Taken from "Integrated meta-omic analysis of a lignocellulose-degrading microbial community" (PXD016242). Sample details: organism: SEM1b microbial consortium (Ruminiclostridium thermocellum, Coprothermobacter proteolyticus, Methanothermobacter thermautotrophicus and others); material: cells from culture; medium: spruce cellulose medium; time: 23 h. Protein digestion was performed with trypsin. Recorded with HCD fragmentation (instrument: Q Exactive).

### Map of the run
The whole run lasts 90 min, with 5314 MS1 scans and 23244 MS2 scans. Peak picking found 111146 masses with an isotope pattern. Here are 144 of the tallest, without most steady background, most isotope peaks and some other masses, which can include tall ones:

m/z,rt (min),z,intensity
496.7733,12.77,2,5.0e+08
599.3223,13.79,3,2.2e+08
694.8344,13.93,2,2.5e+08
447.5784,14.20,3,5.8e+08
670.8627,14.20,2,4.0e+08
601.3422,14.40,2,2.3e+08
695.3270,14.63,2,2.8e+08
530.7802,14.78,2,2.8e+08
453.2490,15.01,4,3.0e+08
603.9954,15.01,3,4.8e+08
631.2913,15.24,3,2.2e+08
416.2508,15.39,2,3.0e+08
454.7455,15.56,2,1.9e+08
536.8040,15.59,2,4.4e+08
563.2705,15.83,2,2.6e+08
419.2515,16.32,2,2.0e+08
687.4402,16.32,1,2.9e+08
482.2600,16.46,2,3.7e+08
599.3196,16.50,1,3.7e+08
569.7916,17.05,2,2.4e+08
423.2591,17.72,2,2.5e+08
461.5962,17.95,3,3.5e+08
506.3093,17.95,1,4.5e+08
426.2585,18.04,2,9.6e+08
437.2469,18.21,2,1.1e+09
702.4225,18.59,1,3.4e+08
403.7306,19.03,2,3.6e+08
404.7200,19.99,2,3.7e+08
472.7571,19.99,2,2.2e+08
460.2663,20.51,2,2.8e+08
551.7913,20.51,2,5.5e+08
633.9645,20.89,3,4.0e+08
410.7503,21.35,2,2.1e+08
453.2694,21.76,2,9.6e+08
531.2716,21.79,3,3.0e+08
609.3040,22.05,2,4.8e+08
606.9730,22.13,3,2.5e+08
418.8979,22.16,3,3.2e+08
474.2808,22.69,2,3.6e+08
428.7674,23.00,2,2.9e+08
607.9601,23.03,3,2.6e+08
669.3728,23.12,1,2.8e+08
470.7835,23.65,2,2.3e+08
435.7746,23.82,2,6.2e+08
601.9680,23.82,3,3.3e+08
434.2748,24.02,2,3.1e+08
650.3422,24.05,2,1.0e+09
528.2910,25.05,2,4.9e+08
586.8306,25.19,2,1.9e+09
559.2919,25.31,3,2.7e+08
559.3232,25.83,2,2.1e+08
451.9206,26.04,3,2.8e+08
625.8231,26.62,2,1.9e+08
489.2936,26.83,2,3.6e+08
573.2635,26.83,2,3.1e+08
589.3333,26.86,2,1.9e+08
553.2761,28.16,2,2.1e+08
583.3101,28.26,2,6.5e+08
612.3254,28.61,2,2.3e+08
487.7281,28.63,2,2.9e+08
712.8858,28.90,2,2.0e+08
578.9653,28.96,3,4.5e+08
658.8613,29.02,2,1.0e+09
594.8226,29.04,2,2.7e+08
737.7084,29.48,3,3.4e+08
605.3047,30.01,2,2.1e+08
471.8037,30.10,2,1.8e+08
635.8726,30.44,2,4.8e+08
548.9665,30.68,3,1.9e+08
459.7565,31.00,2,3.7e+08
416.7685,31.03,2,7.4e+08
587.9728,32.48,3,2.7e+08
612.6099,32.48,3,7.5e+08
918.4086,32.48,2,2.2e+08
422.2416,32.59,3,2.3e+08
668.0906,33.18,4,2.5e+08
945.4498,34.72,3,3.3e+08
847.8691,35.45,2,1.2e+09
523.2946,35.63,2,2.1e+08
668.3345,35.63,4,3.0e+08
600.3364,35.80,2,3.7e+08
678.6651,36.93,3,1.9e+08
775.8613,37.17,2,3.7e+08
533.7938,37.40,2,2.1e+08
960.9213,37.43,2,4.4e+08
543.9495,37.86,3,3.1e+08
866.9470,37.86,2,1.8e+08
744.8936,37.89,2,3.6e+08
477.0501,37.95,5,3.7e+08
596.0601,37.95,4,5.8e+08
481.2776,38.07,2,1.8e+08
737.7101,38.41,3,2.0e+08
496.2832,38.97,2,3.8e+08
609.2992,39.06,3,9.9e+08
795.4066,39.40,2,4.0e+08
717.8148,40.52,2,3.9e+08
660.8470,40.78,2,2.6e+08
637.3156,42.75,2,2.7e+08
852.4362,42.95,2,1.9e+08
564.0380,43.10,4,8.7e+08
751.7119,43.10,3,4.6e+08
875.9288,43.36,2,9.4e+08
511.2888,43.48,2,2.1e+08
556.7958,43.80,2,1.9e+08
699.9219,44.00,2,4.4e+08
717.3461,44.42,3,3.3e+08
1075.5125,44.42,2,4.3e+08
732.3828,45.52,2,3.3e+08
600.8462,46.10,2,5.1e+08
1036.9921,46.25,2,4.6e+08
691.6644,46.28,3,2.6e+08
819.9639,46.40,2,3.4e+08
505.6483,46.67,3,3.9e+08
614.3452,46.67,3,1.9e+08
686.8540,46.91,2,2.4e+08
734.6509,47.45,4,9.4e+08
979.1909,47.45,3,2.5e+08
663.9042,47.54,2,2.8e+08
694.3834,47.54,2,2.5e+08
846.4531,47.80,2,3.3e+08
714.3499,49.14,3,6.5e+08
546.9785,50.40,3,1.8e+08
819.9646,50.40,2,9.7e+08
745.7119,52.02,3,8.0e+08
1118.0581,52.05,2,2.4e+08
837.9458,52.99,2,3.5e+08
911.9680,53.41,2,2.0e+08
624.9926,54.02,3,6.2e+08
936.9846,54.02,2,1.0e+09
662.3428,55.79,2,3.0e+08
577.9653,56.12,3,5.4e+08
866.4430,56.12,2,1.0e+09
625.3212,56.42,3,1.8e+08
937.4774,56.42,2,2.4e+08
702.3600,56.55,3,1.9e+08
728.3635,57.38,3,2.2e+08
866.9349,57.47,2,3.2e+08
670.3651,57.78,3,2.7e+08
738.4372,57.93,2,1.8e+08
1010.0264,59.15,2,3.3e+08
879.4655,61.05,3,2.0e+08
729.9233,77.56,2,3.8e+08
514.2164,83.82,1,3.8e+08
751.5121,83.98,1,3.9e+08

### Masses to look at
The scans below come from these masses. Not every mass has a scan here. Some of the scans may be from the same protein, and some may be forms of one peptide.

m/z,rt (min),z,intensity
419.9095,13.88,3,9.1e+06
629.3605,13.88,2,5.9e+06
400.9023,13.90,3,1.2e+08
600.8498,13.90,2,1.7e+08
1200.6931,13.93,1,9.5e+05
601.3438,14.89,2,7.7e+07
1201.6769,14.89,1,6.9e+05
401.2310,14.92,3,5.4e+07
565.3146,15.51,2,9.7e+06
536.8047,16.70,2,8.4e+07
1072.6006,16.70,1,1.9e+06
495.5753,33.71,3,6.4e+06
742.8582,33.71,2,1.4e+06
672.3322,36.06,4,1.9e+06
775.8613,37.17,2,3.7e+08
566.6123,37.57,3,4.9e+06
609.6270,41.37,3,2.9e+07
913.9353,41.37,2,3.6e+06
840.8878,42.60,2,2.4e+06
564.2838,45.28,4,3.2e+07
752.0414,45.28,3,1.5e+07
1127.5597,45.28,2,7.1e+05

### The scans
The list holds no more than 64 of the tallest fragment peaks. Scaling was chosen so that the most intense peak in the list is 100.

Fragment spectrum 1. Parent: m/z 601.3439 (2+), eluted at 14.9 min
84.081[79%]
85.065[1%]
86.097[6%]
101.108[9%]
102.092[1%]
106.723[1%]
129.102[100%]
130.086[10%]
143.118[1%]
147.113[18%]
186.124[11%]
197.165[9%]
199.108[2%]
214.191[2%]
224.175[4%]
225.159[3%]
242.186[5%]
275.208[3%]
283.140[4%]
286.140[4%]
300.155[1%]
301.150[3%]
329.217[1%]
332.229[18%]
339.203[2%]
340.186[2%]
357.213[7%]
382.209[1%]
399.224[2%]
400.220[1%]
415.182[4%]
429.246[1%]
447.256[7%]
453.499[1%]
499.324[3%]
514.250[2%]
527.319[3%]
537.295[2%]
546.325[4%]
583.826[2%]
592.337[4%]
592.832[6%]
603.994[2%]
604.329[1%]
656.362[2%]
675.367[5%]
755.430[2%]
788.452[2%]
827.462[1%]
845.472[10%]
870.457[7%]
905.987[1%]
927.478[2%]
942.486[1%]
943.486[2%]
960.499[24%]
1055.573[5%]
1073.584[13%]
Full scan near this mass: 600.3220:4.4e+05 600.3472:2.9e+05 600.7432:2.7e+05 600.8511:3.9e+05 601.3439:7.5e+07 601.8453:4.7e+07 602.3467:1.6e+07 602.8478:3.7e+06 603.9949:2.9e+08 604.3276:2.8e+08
Proposed peptide: KLN(deam)GIEVDGKK [very high]
From: Extracellular solute-binding protein family 1 (Cthe_1020, A3DE73, Acetivibrio thermocellus)
Peak annotations:
147.113	y(1)
275.208	y(2)
332.229	y(3)
447.256	y(4)
546.325	y(5)
675.367	y(6)
788.452	y(7)
845.472	y(8)
960.499	y(9)
1073.584	y(10)
537.295	y(10)^2
242.186	b(2)
357.213	b(3)
527.319	b(5)
656.362	b(6)
755.430	b(7)
870.457	b(8)
927.478	b(9)
1055.573	b(10)
129.102	y(1)-18
130.086	y(1)-17
429.246	y(4)-18
827.462	y(8)-18
942.486	y(9)-18
224.175	b(2)-18
225.159	b(2)-17
339.203	b(3)-18
340.186	b(3)-17
101.108	a(1)
214.191	a(2)
329.217	a(3)
499.324	a(5)
592.337	precursor-18^2
592.832	precursor-17^2
186.124	int(GK)
286.140	int(LN(deam)G)
300.155	int(GIE)
301.150	int(DGK)
399.224	int(LN(deam)GI)
400.220	int(VDGK)
415.182	int(N(deam)GIE)
84.081	Imm-K-17
86.097	Imm-L/I

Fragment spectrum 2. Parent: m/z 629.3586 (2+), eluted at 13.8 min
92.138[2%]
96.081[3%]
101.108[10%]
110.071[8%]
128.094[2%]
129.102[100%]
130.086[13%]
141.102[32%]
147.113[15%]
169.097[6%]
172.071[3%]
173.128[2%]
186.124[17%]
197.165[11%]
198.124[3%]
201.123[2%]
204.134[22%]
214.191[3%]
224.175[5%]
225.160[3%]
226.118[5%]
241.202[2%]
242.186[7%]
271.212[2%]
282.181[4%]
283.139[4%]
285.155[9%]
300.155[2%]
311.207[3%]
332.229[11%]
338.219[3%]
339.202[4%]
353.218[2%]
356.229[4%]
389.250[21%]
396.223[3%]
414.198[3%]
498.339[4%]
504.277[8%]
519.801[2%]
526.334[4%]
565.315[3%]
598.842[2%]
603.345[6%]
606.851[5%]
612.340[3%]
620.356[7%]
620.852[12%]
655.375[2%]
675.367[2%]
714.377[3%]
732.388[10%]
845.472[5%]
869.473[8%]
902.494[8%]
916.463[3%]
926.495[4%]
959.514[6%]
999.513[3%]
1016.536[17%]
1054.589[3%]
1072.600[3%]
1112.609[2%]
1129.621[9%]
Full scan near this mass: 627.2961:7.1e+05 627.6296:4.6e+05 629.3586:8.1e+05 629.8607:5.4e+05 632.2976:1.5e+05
Proposed peptide: KLNGIEVDGKK(cam) [very low]; alternatively KLNGIEVDGK(cam)K [very low]
From: Extracellular solute-binding protein family 1 (Cthe_1020, A3DE73, Acetivibrio thermocellus), if the peptide is right
Peak annotations, assuming the first:
204.134	y(1)
332.229	y(2)
389.250	y(3)
504.277	y(4)
603.345	y(5)
732.388	y(6)
845.472	y(7)
902.494	y(8)
1016.536	y(9)
1129.621	y(10)
565.315	y(10)^2
242.186	b(2)
356.229	b(3)
526.334	b(5)
655.375	b(6)
869.473	b(8)
926.495	b(9)
1054.589	b(10)
186.124	y(1)-18
714.377	y(6)-18
999.513	y(9)-17
224.175	b(2)-18
225.160	b(2)-17
338.219	b(3)-18
339.202	b(3)-17
396.223	b(4)-17
101.108	a(1)
214.191	a(2)
498.339	a(5)
620.356	precursor-18^2
620.852	precursor-17^2
172.071	int(NG)
285.155	int(LNG)
300.155	int(GIE)
414.198	int(NGIE)

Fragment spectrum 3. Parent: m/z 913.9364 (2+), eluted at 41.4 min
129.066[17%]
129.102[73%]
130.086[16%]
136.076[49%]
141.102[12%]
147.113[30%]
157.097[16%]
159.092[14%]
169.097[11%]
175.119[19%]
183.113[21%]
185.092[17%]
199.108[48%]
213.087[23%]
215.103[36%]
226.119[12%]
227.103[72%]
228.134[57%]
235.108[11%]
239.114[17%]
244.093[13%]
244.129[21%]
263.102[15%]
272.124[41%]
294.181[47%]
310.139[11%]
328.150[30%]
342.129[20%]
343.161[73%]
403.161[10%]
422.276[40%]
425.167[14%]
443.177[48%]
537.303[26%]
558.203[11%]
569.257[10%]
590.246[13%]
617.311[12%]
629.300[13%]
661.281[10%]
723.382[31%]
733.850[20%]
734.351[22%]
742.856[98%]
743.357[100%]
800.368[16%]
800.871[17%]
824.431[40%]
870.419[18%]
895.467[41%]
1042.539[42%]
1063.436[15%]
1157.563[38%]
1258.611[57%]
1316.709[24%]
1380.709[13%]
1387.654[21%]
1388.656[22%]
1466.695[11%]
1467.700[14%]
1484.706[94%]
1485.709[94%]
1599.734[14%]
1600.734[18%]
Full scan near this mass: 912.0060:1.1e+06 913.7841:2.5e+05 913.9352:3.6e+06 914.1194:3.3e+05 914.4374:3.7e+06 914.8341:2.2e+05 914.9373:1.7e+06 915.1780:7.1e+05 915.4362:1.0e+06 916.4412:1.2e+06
Proposed peptide: AGVN(deam)PETDFATWDKFK [very high]
From: Extracellular solute-binding protein family 1 (Cthe_1020, A3DE73, Acetivibrio thermocellus)
Peak annotations:
147.113	y(1)
294.181	y(2)
422.276	y(3)
537.303	y(4)
723.382	y(5)
824.431	y(6)
895.467	y(7)
1042.539	y(8)
1157.563	y(9)
1258.611	y(10)
1387.654	y(11)
1484.706	y(12)
742.856	y(12)^2
1599.734	y(13)
800.368	y(13)^2
129.066	b(2)
228.134	b(3)
343.161	b(4)
569.257	b(6)
129.102	y(1)-18
130.086	y(1)-17
1466.695	y(12)-18
733.850	y(12)-18^2
157.097	int(GV)
185.092	int(N(deam)P-28)
199.108	int(PE-28)
213.087	int(N(deam)P)
215.103	int(VN(deam))
227.103	int(PE)
235.108	int(DF-28)
244.129	int(DK)
263.102	int(DF)
272.124	int(GVN(deam))
310.139	int(PET-18)
328.150	int(PET)
342.129	int(N(deam)PE)
403.161	int(TWD)
443.177	int(N(deam)PET)
590.246	int(PETDF)
661.281	int(PETDFA)
159.092	Imm-W
734.351	y(12)-18^2+i
743.357	y(12)^2+i
800.871	y(13)^2+i
1388.656	y(11)+i
1467.700	y(12)-18+i
1485.709	y(12)+i
1600.734	y(13)+i

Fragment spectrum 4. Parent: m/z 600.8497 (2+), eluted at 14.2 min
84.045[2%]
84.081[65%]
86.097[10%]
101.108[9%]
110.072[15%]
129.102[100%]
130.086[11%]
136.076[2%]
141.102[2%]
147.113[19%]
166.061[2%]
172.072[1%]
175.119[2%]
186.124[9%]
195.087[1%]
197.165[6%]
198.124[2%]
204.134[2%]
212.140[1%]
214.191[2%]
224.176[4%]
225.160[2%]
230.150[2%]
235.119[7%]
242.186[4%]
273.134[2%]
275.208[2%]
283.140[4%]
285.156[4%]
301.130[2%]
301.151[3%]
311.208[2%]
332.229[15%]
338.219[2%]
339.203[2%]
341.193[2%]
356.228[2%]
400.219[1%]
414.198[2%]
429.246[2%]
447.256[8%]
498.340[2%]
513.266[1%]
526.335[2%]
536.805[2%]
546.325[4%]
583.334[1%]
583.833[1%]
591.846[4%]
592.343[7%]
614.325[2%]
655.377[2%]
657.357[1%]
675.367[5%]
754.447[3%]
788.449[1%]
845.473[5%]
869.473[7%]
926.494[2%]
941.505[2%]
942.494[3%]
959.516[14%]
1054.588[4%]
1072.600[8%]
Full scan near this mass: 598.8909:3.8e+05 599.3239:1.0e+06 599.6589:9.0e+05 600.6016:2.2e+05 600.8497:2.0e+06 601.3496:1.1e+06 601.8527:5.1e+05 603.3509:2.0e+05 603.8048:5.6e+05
Compared with scan 1, the neutral mass is about 0.99 Da lighter. Shared peaks include that scan's y(1), y(2), y(3), y(4), y(5), y(6), y(7) and y(8). Shifted by that mass: that scan's b(3) to 356.228, b(5) to 526.335, b(6) to 655.377, b(7) to 754.447, b(8) to 869.473.
Proposed peptide: KLNGIEVDGKK [very high]
From: Extracellular solute-binding protein family 1 (Cthe_1020, A3DE73, Acetivibrio thermocellus)
Peak annotations:
147.113	y(1)
275.208	y(2)
332.229	y(3)
447.256	y(4)
546.325	y(5)
675.367	y(6)
788.449	y(7)
845.473	y(8)
959.516	y(9)
1072.600	y(10)
536.805	y(10)^2
242.186	b(2)
356.228	b(3)
526.335	b(5)
655.377	b(6)
754.447	b(7)
869.473	b(8)
926.494	b(9)
1054.588	b(10)
129.102	y(1)-18
130.086	y(1)-17
429.246	y(4)-18
657.357	y(6)-18
941.505	y(9)-18
942.494	y(9)-17
224.176	b(2)-18
225.160	b(2)-17
338.219	b(3)-18
339.203	b(3)-17
101.108	a(1)
214.191	a(2)
498.340	a(5)
591.846	precursor-18^2
592.343	precursor-17^2
172.072	int(NG)
186.124	int(GK)
285.156	int(LNG)
301.151	int(DGK)
400.219	int(VDGK)
414.198	int(NGIE)
84.045	Imm-E-18
84.081	Imm-K-17
86.097	Imm-L/I

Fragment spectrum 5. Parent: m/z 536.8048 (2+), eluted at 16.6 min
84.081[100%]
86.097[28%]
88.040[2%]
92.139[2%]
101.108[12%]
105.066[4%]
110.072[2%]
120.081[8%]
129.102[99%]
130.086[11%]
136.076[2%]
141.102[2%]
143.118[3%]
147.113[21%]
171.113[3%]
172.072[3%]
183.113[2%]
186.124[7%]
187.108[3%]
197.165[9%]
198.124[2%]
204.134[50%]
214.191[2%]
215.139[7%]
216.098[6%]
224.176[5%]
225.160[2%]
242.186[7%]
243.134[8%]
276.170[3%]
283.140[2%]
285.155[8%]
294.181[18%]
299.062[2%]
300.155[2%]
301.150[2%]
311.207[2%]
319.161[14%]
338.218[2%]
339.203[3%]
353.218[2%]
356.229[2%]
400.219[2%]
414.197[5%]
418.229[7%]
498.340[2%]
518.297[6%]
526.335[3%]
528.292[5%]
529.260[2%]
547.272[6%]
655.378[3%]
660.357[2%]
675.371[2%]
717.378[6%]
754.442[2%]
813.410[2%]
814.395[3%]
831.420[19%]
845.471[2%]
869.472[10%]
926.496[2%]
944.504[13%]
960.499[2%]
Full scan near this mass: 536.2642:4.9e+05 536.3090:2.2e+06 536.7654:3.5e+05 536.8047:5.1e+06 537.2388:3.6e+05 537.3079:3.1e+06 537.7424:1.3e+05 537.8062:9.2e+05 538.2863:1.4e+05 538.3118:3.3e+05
Against scan 4, this peptide measures about 128.09 Da lighter. Shared peaks include scan 4's b(2), b(3), b(5), b(6), b(7), b(8), b(9) and y(1). Moved by the same mass: that scan's y(3) to 204.134 (y(2) here), y(4) to 319.161 (y(3) here), y(5) to 418.229 (y(4) here), y(6) to 547.272 (y(5) here), y(7) to 660.357 (y(6) here).
Proposed peptide: KLNGIEVDGK [very high]
From: Extracellular solute-binding protein family 1 (Cthe_1020, A3DE73, Acetivibrio thermocellus)
Peak annotations:
147.113	y(1)
204.134	y(2)
319.161	y(3)
418.229	y(4)
547.272	y(5)
660.357	y(6)
717.378	y(7)
831.420	y(8)
944.504	y(9)
242.186	b(2)
356.229	b(3)
526.335	b(5)
655.378	b(6)
754.442	b(7)
869.472	b(8)
926.496	b(9)
129.102	y(1)-18
130.086	y(1)-17
186.124	y(2)-18
187.108	y(2)-17
301.150	y(3)-18
400.219	y(4)-18
529.260	y(5)-18
813.410	y(8)-18
814.395	y(8)-17
224.176	b(2)-18
225.160	b(2)-17
338.218	b(3)-18
339.203	b(3)-17
101.108	a(1)
214.191	a(2)
498.340	a(5)
528.292	precursor-17^2
143.118	int(GI-28)
171.113	int(GI)
172.072	int(NG)
215.139	int(IE-28)
243.134	int(IE)
285.155	int(LNG)
300.155	int(GIE)
414.197	int(NGIE)
84.081	Imm-K-17
86.097	Imm-L/I
88.040	Imm-D

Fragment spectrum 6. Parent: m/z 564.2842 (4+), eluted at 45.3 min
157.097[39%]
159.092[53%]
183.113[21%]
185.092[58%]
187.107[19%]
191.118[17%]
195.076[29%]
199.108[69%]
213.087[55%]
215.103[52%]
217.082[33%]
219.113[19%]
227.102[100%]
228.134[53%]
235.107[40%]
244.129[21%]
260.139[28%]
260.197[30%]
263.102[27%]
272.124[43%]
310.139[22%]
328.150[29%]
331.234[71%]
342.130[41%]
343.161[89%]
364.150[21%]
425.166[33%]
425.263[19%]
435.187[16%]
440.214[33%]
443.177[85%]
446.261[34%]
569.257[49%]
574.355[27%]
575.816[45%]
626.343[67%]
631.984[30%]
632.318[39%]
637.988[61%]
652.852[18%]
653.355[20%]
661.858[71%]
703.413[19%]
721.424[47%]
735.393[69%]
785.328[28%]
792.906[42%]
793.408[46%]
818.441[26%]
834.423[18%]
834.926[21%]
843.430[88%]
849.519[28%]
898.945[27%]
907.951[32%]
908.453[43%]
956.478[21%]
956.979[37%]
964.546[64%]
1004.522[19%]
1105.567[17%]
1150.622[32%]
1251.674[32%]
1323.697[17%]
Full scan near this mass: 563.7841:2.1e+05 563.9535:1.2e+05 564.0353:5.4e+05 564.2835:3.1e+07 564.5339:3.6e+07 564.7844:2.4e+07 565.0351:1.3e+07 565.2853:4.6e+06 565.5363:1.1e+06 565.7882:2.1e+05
Compared with scan 3, this peptide measures about 427.25 Da heavier. The peaks in common include that scan's b(3), b(4) and b(6). Shifted by that mass: scan 3's y(1) to 574.355 (y(5) here), y(2) to 721.424 (y(6) here), y(3) to 849.519 (y(7) here), y(4) to 964.546 (y(8) here), y(5) to 1150.622 (y(9) here).
Proposed peptide: AGVN(deam)PETDFATWDKFKDALK [very high]
From: Extracellular solute-binding protein family 1 (Cthe_1020, A3DE73, Acetivibrio thermocellus)
Peak annotations:
260.197	y(2)
331.234	y(3)
446.261	y(4)
574.355	y(5)
721.424	y(6)
849.519	y(7)
425.263	y(7)^2
964.546	y(8)
1150.622	y(9)
575.816	y(9)^2
1251.674	y(10)
626.343	y(10)^2
661.858	y(11)^2
735.393	y(12)^2
792.906	y(13)^2
843.430	y(14)^2
907.951	y(15)^2
956.478	y(16)^2
637.988	y(16)^3
228.134	b(3)
343.161	b(4)
440.214	b(5)
569.257	b(6)
785.328	b(8)
703.413	y(6)-18
652.852	y(11)-18^2
834.423	y(14)-18^2
898.945	y(15)-18^2
157.097	int(GV)
185.092	int(N(deam)P-28)
187.107	int(VN(deam)-28)
191.118	int(FA-28)
199.108	int(PE-28)
213.087	int(N(deam)P)
215.103	int(VN(deam))
217.082	int(TD)
219.113	int(FA)
227.102	int(PE)
235.107	int(DF-28)
244.129	int(DK)
263.102	int(DF)
272.124	int(GVN(deam))
310.139	int(PET-18)
328.150	int(PET)
342.130	int(N(deam)PE)
364.150	int(TDF)
435.187	int(TDFA)
443.177	int(N(deam)PET)
159.092	Imm-W
653.355	y(11)-18^2+i
793.408	y(13)^2+i
834.926	y(14)-18^2+i
908.453	y(15)^2+i
956.979	y(16)^2+i

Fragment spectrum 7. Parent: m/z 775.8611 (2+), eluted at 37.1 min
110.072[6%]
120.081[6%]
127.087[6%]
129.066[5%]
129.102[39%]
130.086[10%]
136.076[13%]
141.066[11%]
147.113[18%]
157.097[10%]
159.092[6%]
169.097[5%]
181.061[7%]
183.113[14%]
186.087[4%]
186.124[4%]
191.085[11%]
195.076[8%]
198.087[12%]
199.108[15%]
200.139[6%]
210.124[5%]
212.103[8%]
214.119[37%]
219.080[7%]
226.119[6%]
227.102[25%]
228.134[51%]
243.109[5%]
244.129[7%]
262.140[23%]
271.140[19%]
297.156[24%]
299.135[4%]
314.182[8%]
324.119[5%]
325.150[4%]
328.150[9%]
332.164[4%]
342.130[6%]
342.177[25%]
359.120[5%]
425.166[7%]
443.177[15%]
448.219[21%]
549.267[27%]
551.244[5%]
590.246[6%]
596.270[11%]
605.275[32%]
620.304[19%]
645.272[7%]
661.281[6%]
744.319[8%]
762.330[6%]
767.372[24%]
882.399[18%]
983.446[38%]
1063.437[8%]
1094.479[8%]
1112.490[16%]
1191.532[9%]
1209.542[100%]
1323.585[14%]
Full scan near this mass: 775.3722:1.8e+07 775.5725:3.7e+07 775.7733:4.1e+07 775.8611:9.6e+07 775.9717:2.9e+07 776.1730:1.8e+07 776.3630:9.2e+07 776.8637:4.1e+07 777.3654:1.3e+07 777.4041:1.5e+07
Relative to scan 3, this peptide measures about 276.15 Da lighter. Shared peaks include scan 3's b(2), b(3) and y(1). Shifted by that mass: that scan's y(13) to 1323.585 (y(11) here).
Proposed peptide: AGVNPETDFATWDK [very high]
From: Extracellular solute-binding protein family 1 (Cthe_1020, A3DE73, Acetivibrio thermocellus)
Peak annotations:
147.113	y(1)
262.140	y(2)
448.219	y(3)
549.267	y(4)
620.304	y(5)
767.372	y(6)
882.399	y(7)
983.446	y(8)
1112.490	y(9)
1209.542	y(10)
605.275	y(10)^2
1323.585	y(11)
129.066	b(2)
228.134	b(3)
342.177	b(4)
129.102	y(1)-18
130.086	y(1)-17
244.129	y(2)-18
1094.479	y(9)-18
1191.532	y(10)-18
596.270	y(10)-18^2
210.124	b(3)-18
325.150	b(4)-17
551.244	b(6)-17
200.139	a(3)
314.182	a(4)
157.097	int(GV)
186.124	int(VN-28)
199.108	int(PE-28)
212.103	int(NP)
214.119	int(VN)
227.102	int(PE)
271.140	int(GVN)
328.150	int(PET)
443.177	int(PETD)
590.246	int(PETDF)
661.281	int(PETDFA)
120.081	Imm-F
159.092	Imm-W

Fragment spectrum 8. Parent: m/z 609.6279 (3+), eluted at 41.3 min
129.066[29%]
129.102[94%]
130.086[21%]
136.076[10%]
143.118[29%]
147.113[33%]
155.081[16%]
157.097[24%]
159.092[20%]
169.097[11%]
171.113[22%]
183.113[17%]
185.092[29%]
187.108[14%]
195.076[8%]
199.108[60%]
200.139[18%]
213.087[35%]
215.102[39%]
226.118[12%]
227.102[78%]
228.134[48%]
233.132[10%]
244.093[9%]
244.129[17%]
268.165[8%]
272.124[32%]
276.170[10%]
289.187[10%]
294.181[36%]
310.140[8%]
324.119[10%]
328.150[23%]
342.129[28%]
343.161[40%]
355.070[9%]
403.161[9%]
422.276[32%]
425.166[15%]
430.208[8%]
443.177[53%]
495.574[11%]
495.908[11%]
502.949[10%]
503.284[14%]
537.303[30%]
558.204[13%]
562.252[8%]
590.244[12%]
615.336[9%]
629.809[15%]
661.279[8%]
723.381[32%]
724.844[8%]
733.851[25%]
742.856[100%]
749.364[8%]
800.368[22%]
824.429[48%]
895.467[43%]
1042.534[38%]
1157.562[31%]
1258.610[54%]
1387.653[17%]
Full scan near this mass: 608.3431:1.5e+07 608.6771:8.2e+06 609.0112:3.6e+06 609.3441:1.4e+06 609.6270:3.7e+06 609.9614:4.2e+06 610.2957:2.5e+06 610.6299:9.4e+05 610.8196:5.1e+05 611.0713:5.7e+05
The same neutral mass as scan 3, at another charge and at about the same time. Recurring here: scan 3's y(6), y(7), y(8), y(9), y(10), y(11), y(12)^2 and y(13)^2.
Proposed peptide: AGVN(deam)PETDFATWDKFK [very high]
From: Extracellular solute-binding protein family 1 (Cthe_1020, A3DE73, Acetivibrio thermocellus)
Peak annotations:
147.113	y(1)
294.181	y(2)
422.276	y(3)
537.303	y(4)
723.381	y(5)
824.429	y(6)
895.467	y(7)
1042.534	y(8)
1157.562	y(9)
1258.610	y(10)
629.809	y(10)^2
1387.653	y(11)
742.856	y(12)^2
800.368	y(13)^2
129.066	b(2)
228.134	b(3)
343.161	b(4)
129.102	y(1)-18
130.086	y(1)-17
276.170	y(2)-18
733.851	y(12)-18^2
200.139	a(3)
157.097	int(GV)
185.092	int(N(deam)P-28)
187.108	int(VN(deam)-28)
199.108	int(PE-28)
213.087	int(N(deam)P)
215.102	int(VN(deam))
227.102	int(PE)
244.129	int(DK)
272.124	int(GVN(deam))
310.140	int(PET-18)
324.119	int(N(deam)PE-18)
328.150	int(PET)
342.129	int(N(deam)PE)
403.161	int(TWD)
430.208	int(WDK)
443.177	int(N(deam)PET)
590.244	int(PETDF)
661.279	int(PETDFA)
159.092	Imm-W

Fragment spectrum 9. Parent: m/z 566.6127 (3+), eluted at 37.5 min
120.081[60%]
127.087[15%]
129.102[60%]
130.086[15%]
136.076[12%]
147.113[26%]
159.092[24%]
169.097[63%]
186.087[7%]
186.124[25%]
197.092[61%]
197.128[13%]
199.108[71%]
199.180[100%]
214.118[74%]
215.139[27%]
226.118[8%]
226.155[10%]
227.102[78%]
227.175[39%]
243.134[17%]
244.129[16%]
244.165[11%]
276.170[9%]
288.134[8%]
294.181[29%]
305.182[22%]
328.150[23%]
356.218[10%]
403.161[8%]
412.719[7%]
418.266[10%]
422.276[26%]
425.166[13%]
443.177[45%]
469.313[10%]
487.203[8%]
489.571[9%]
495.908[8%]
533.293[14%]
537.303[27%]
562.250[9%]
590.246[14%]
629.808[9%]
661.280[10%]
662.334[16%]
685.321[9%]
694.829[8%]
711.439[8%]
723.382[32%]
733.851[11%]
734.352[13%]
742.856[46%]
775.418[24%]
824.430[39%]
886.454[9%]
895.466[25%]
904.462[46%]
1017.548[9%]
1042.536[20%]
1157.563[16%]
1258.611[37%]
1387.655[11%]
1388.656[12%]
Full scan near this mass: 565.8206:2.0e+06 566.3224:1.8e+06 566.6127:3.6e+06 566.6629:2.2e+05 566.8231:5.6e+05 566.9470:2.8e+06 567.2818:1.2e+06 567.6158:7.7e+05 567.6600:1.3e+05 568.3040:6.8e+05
Relative to scan 3, the neutral mass is about 129.04 Da lighter. Recurring here: scan 3's y(5), y(6), y(7), y(8), y(9), y(10), y(11) and y(12)^2. Shifted by that mass: that scan's b(4) to 214.118 (b(2) here).
Proposed peptide: VNPETDFATWDKFK [very high]
From: Extracellular solute-binding protein family 1 (Cthe_1020, A3DE73, Acetivibrio thermocellus)
Peak annotations:
147.113	y(1)
294.181	y(2)
422.276	y(3)
537.303	y(4)
723.382	y(5)
824.430	y(6)
412.719	y(6)^2
895.466	y(7)
1042.536	y(8)
1157.563	y(9)
1258.611	y(10)
629.808	y(10)^2
1387.655	y(11)
742.856	y(12)^2
214.118	b(2)
129.102	y(1)-18
130.086	y(1)-17
276.170	y(2)-18
685.321	y(11)-18^2
733.851	y(12)-18^2
197.092	b(2)-17
186.124	a(2)
199.108	int(PE-28)
227.102	int(PE)
244.129	int(DK)
288.134	int(TW)
328.150	int(PET)
403.161	int(TWD)
443.177	int(PETD)
590.246	int(PETDF)
661.280	int(PETDFA)
120.081	Imm-F
159.092	Imm-W
734.352	y(12)-18^2+i
1388.656	y(11)+i

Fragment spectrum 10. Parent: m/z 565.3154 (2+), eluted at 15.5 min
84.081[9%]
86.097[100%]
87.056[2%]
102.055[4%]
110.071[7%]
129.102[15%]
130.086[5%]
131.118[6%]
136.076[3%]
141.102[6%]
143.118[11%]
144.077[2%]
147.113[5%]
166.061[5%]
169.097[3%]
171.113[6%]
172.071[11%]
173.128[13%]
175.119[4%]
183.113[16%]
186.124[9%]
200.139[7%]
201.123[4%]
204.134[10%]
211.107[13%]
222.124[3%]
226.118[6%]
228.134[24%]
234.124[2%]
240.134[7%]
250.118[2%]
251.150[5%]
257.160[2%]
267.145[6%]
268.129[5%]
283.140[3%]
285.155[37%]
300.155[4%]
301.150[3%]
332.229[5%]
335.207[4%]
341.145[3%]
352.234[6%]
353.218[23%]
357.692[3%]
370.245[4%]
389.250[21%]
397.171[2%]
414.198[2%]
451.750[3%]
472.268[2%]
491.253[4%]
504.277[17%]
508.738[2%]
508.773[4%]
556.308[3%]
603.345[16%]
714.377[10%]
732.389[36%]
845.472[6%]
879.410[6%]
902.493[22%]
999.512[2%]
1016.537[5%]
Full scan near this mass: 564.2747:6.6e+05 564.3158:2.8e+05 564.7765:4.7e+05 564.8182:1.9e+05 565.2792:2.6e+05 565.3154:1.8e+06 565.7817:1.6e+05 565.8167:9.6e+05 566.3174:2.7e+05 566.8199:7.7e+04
Proposed peptide: LNGIEVDGK(cam)K [moderate]
From: Extracellular solute-binding protein family 1 (Cthe_1020, A3DE73, Acetivibrio thermocellus), if the peptide is right
Peak annotations:
147.113	y(1)
332.229	y(2)
389.250	y(3)
504.277	y(4)
603.345	y(5)
732.389	y(6)
845.472	y(7)
902.493	y(8)
451.750	y(8)^2
1016.537	y(9)
508.773	y(9)^2
228.134	b(2)
285.155	b(3)
129.102	y(1)-18
130.086	y(1)-17
714.377	y(6)-18
357.692	y(6)-18^2
999.512	y(9)-17
211.107	b(2)-17
267.145	b(3)-18
268.129	b(3)-17
200.139	a(2)
257.160	a(3)
556.308	precursor-18^2
143.118	int(GI-28)
144.077	int(NG-28)
171.113	int(GI)
172.071	int(NG)
300.155	int(GIE)
414.198	int(NGIE)
84.081	Imm-K-17
86.097	Imm-L/I
87.056	Imm-N
102.055	Imm-E

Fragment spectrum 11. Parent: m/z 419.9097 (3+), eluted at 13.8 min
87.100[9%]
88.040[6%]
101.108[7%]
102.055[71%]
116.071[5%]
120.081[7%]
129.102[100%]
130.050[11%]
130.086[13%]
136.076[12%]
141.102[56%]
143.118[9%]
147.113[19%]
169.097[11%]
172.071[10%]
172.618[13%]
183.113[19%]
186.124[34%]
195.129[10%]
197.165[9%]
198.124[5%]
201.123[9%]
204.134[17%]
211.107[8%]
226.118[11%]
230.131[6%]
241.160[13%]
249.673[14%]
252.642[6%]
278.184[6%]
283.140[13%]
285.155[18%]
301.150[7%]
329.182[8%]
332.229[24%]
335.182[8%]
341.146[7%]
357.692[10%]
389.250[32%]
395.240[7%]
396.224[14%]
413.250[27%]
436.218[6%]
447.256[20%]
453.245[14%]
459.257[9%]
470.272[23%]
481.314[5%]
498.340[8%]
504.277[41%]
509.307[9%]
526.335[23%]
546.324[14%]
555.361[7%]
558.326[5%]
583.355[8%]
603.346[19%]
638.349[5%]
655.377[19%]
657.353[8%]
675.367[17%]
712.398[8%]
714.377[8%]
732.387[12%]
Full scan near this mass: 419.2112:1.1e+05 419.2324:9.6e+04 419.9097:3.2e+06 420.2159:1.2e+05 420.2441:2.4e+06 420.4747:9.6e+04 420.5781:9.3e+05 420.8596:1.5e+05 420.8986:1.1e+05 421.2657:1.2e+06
Proposed peptide: K(cam)LNGIEVDGKK [very low]; alternatively KLNGIEVDGK(cam)K [very low]
From: Extracellular solute-binding protein family 1 (Cthe_1020, A3DE73, Acetivibrio thermocellus), if the peptide is right
Peak annotations, assuming the first:
147.113	y(1)
332.229	y(3)
447.256	y(4)
546.324	y(5)
675.367	y(6)
413.250	b(3)
470.272	b(4)
583.355	b(5)
712.398	b(6)
129.102	y(1)-18
130.086	y(1)-17
657.353	y(6)-18
329.182	y(6)-18^2
141.102	b(2)-18^2
395.240	b(3)-18
396.224	b(3)-17
198.124	b(3)-18^2
453.245	b(4)-17
555.361	a(5)
285.155	int(LNG)
301.150	int(DGK)
88.040	Imm-D
101.108	Imm-K
102.055	Imm-E

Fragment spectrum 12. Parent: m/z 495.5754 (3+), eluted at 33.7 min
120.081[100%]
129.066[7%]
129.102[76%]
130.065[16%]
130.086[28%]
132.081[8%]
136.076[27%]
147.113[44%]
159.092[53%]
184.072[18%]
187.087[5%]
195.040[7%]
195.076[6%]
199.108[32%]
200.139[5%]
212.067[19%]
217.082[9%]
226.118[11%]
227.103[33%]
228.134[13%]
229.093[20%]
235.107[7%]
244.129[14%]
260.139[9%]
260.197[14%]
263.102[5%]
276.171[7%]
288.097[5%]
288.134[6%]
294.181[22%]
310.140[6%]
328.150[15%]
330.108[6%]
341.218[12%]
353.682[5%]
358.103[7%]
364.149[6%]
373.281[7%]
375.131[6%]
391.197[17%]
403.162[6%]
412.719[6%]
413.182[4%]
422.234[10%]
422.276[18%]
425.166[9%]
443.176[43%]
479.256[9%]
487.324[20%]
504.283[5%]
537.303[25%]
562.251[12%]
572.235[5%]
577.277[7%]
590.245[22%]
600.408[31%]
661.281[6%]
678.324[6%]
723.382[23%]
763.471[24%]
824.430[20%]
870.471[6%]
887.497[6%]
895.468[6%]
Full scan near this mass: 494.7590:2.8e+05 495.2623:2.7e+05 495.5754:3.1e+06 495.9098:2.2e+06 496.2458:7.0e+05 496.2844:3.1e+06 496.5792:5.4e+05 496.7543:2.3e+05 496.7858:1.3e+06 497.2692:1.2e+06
Compared with scan 9, this peptide measures about 213.11 Da lighter. The peaks in common include that scan's y(1), y(2), y(3), y(4), y(5), y(6), y(6)^2 and y(7).
Proposed peptide: PETDFATWDKFK [very high]
From: Extracellular solute-binding protein family 1 (Cthe_1020, A3DE73, Acetivibrio thermocellus)
Peak annotations:
147.113	y(1)
294.181	y(2)
422.276	y(3)
537.303	y(4)
723.382	y(5)
824.430	y(6)
412.719	y(6)^2
895.468	y(7)
227.103	b(2)
328.150	b(3)
443.176	b(4)
590.245	b(5)
661.281	b(6)
129.102	y(1)-18
130.086	y(1)-17
276.171	y(2)-18
353.682	y(5)-17^2
310.140	b(3)-18
425.166	b(4)-18
572.235	b(5)-18
199.108	a(2)
562.251	a(5)
217.082	int(TD)
235.107	int(DF-28)
244.129	int(DK)
260.139	int(TW-28)
263.102	int(DF)
288.134	int(TW)
364.149	int(TDF)
391.197	int(DKF)
403.162	int(TWD)
577.277	int(WDKF)
120.081	Imm-F
159.092	Imm-W

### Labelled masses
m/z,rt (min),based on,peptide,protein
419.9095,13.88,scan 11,K(cam)LNGIEVDGKK (only a guess),"Extracellular solute-binding protein family 1 (A3DE73), if the peptide is right"
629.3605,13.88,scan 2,KLNGIEVDGKK(cam) (only a guess),"Extracellular solute-binding protein family 1 (A3DE73), if the peptide is right"
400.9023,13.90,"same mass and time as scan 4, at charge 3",KLNGIEVDGKK,Extracellular solute-binding protein family 1 (A3DE73)
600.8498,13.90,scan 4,KLNGIEVDGKK,Extracellular solute-binding protein family 1 (A3DE73)
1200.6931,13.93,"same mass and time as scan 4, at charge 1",KLNGIEVDGKK,Extracellular solute-binding protein family 1 (A3DE73)
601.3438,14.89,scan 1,KLN(deam)GIEVDGKK,Extracellular solute-binding protein family 1 (A3DE73)
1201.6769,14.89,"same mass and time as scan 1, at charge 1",KLN(deam)GIEVDGKK,Extracellular solute-binding protein family 1 (A3DE73)
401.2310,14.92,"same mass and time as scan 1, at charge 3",KLN(deam)GIEVDGKK,Extracellular solute-binding protein family 1 (A3DE73)
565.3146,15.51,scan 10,LNGIEVDGK(cam)K (uncertain),"Extracellular solute-binding protein family 1 (A3DE73), if the peptide is right"
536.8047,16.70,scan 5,KLNGIEVDGK,Extracellular solute-binding protein family 1 (A3DE73)
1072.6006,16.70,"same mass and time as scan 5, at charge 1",KLNGIEVDGK,Extracellular solute-binding protein family 1 (A3DE73)
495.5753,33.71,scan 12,PETDFATWDKFK,Extracellular solute-binding protein family 1 (A3DE73)
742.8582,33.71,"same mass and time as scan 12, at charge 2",PETDFATWDKFK,Extracellular solute-binding protein family 1 (A3DE73)
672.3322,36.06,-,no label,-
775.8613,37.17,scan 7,AGVNPETDFATWDK,Extracellular solute-binding protein family 1 (A3DE73)
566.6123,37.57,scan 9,VNPETDFATWDKFK,Extracellular solute-binding protein family 1 (A3DE73)
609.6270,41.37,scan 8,AGVN(deam)PETDFATWDKFK,Extracellular solute-binding protein family 1 (A3DE73)
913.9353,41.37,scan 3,AGVN(deam)PETDFATWDKFK,Extracellular solute-binding protein family 1 (A3DE73)
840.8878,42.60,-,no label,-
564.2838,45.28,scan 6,AGVN(deam)PETDFATWDKFKDALK,Extracellular solute-binding protein family 1 (A3DE73)
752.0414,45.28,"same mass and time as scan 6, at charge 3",AGVN(deam)PETDFATWDKFKDALK,Extracellular solute-binding protein family 1 (A3DE73)
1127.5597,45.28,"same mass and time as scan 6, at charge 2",AGVN(deam)PETDFATWDKFKDALK,Extracellular solute-binding protein family 1 (A3DE73)

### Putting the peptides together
- Scans 1, 3, 4, 5, 6, 7, 8, 9 and 12: 7 peptides of Extracellular solute-binding protein family 1 (Cthe_1020, A3DE73, Acetivibrio thermocellus). These scans cover residues 177-207 of its 459 residues. Scans 2, 10 and 11 may belong here too.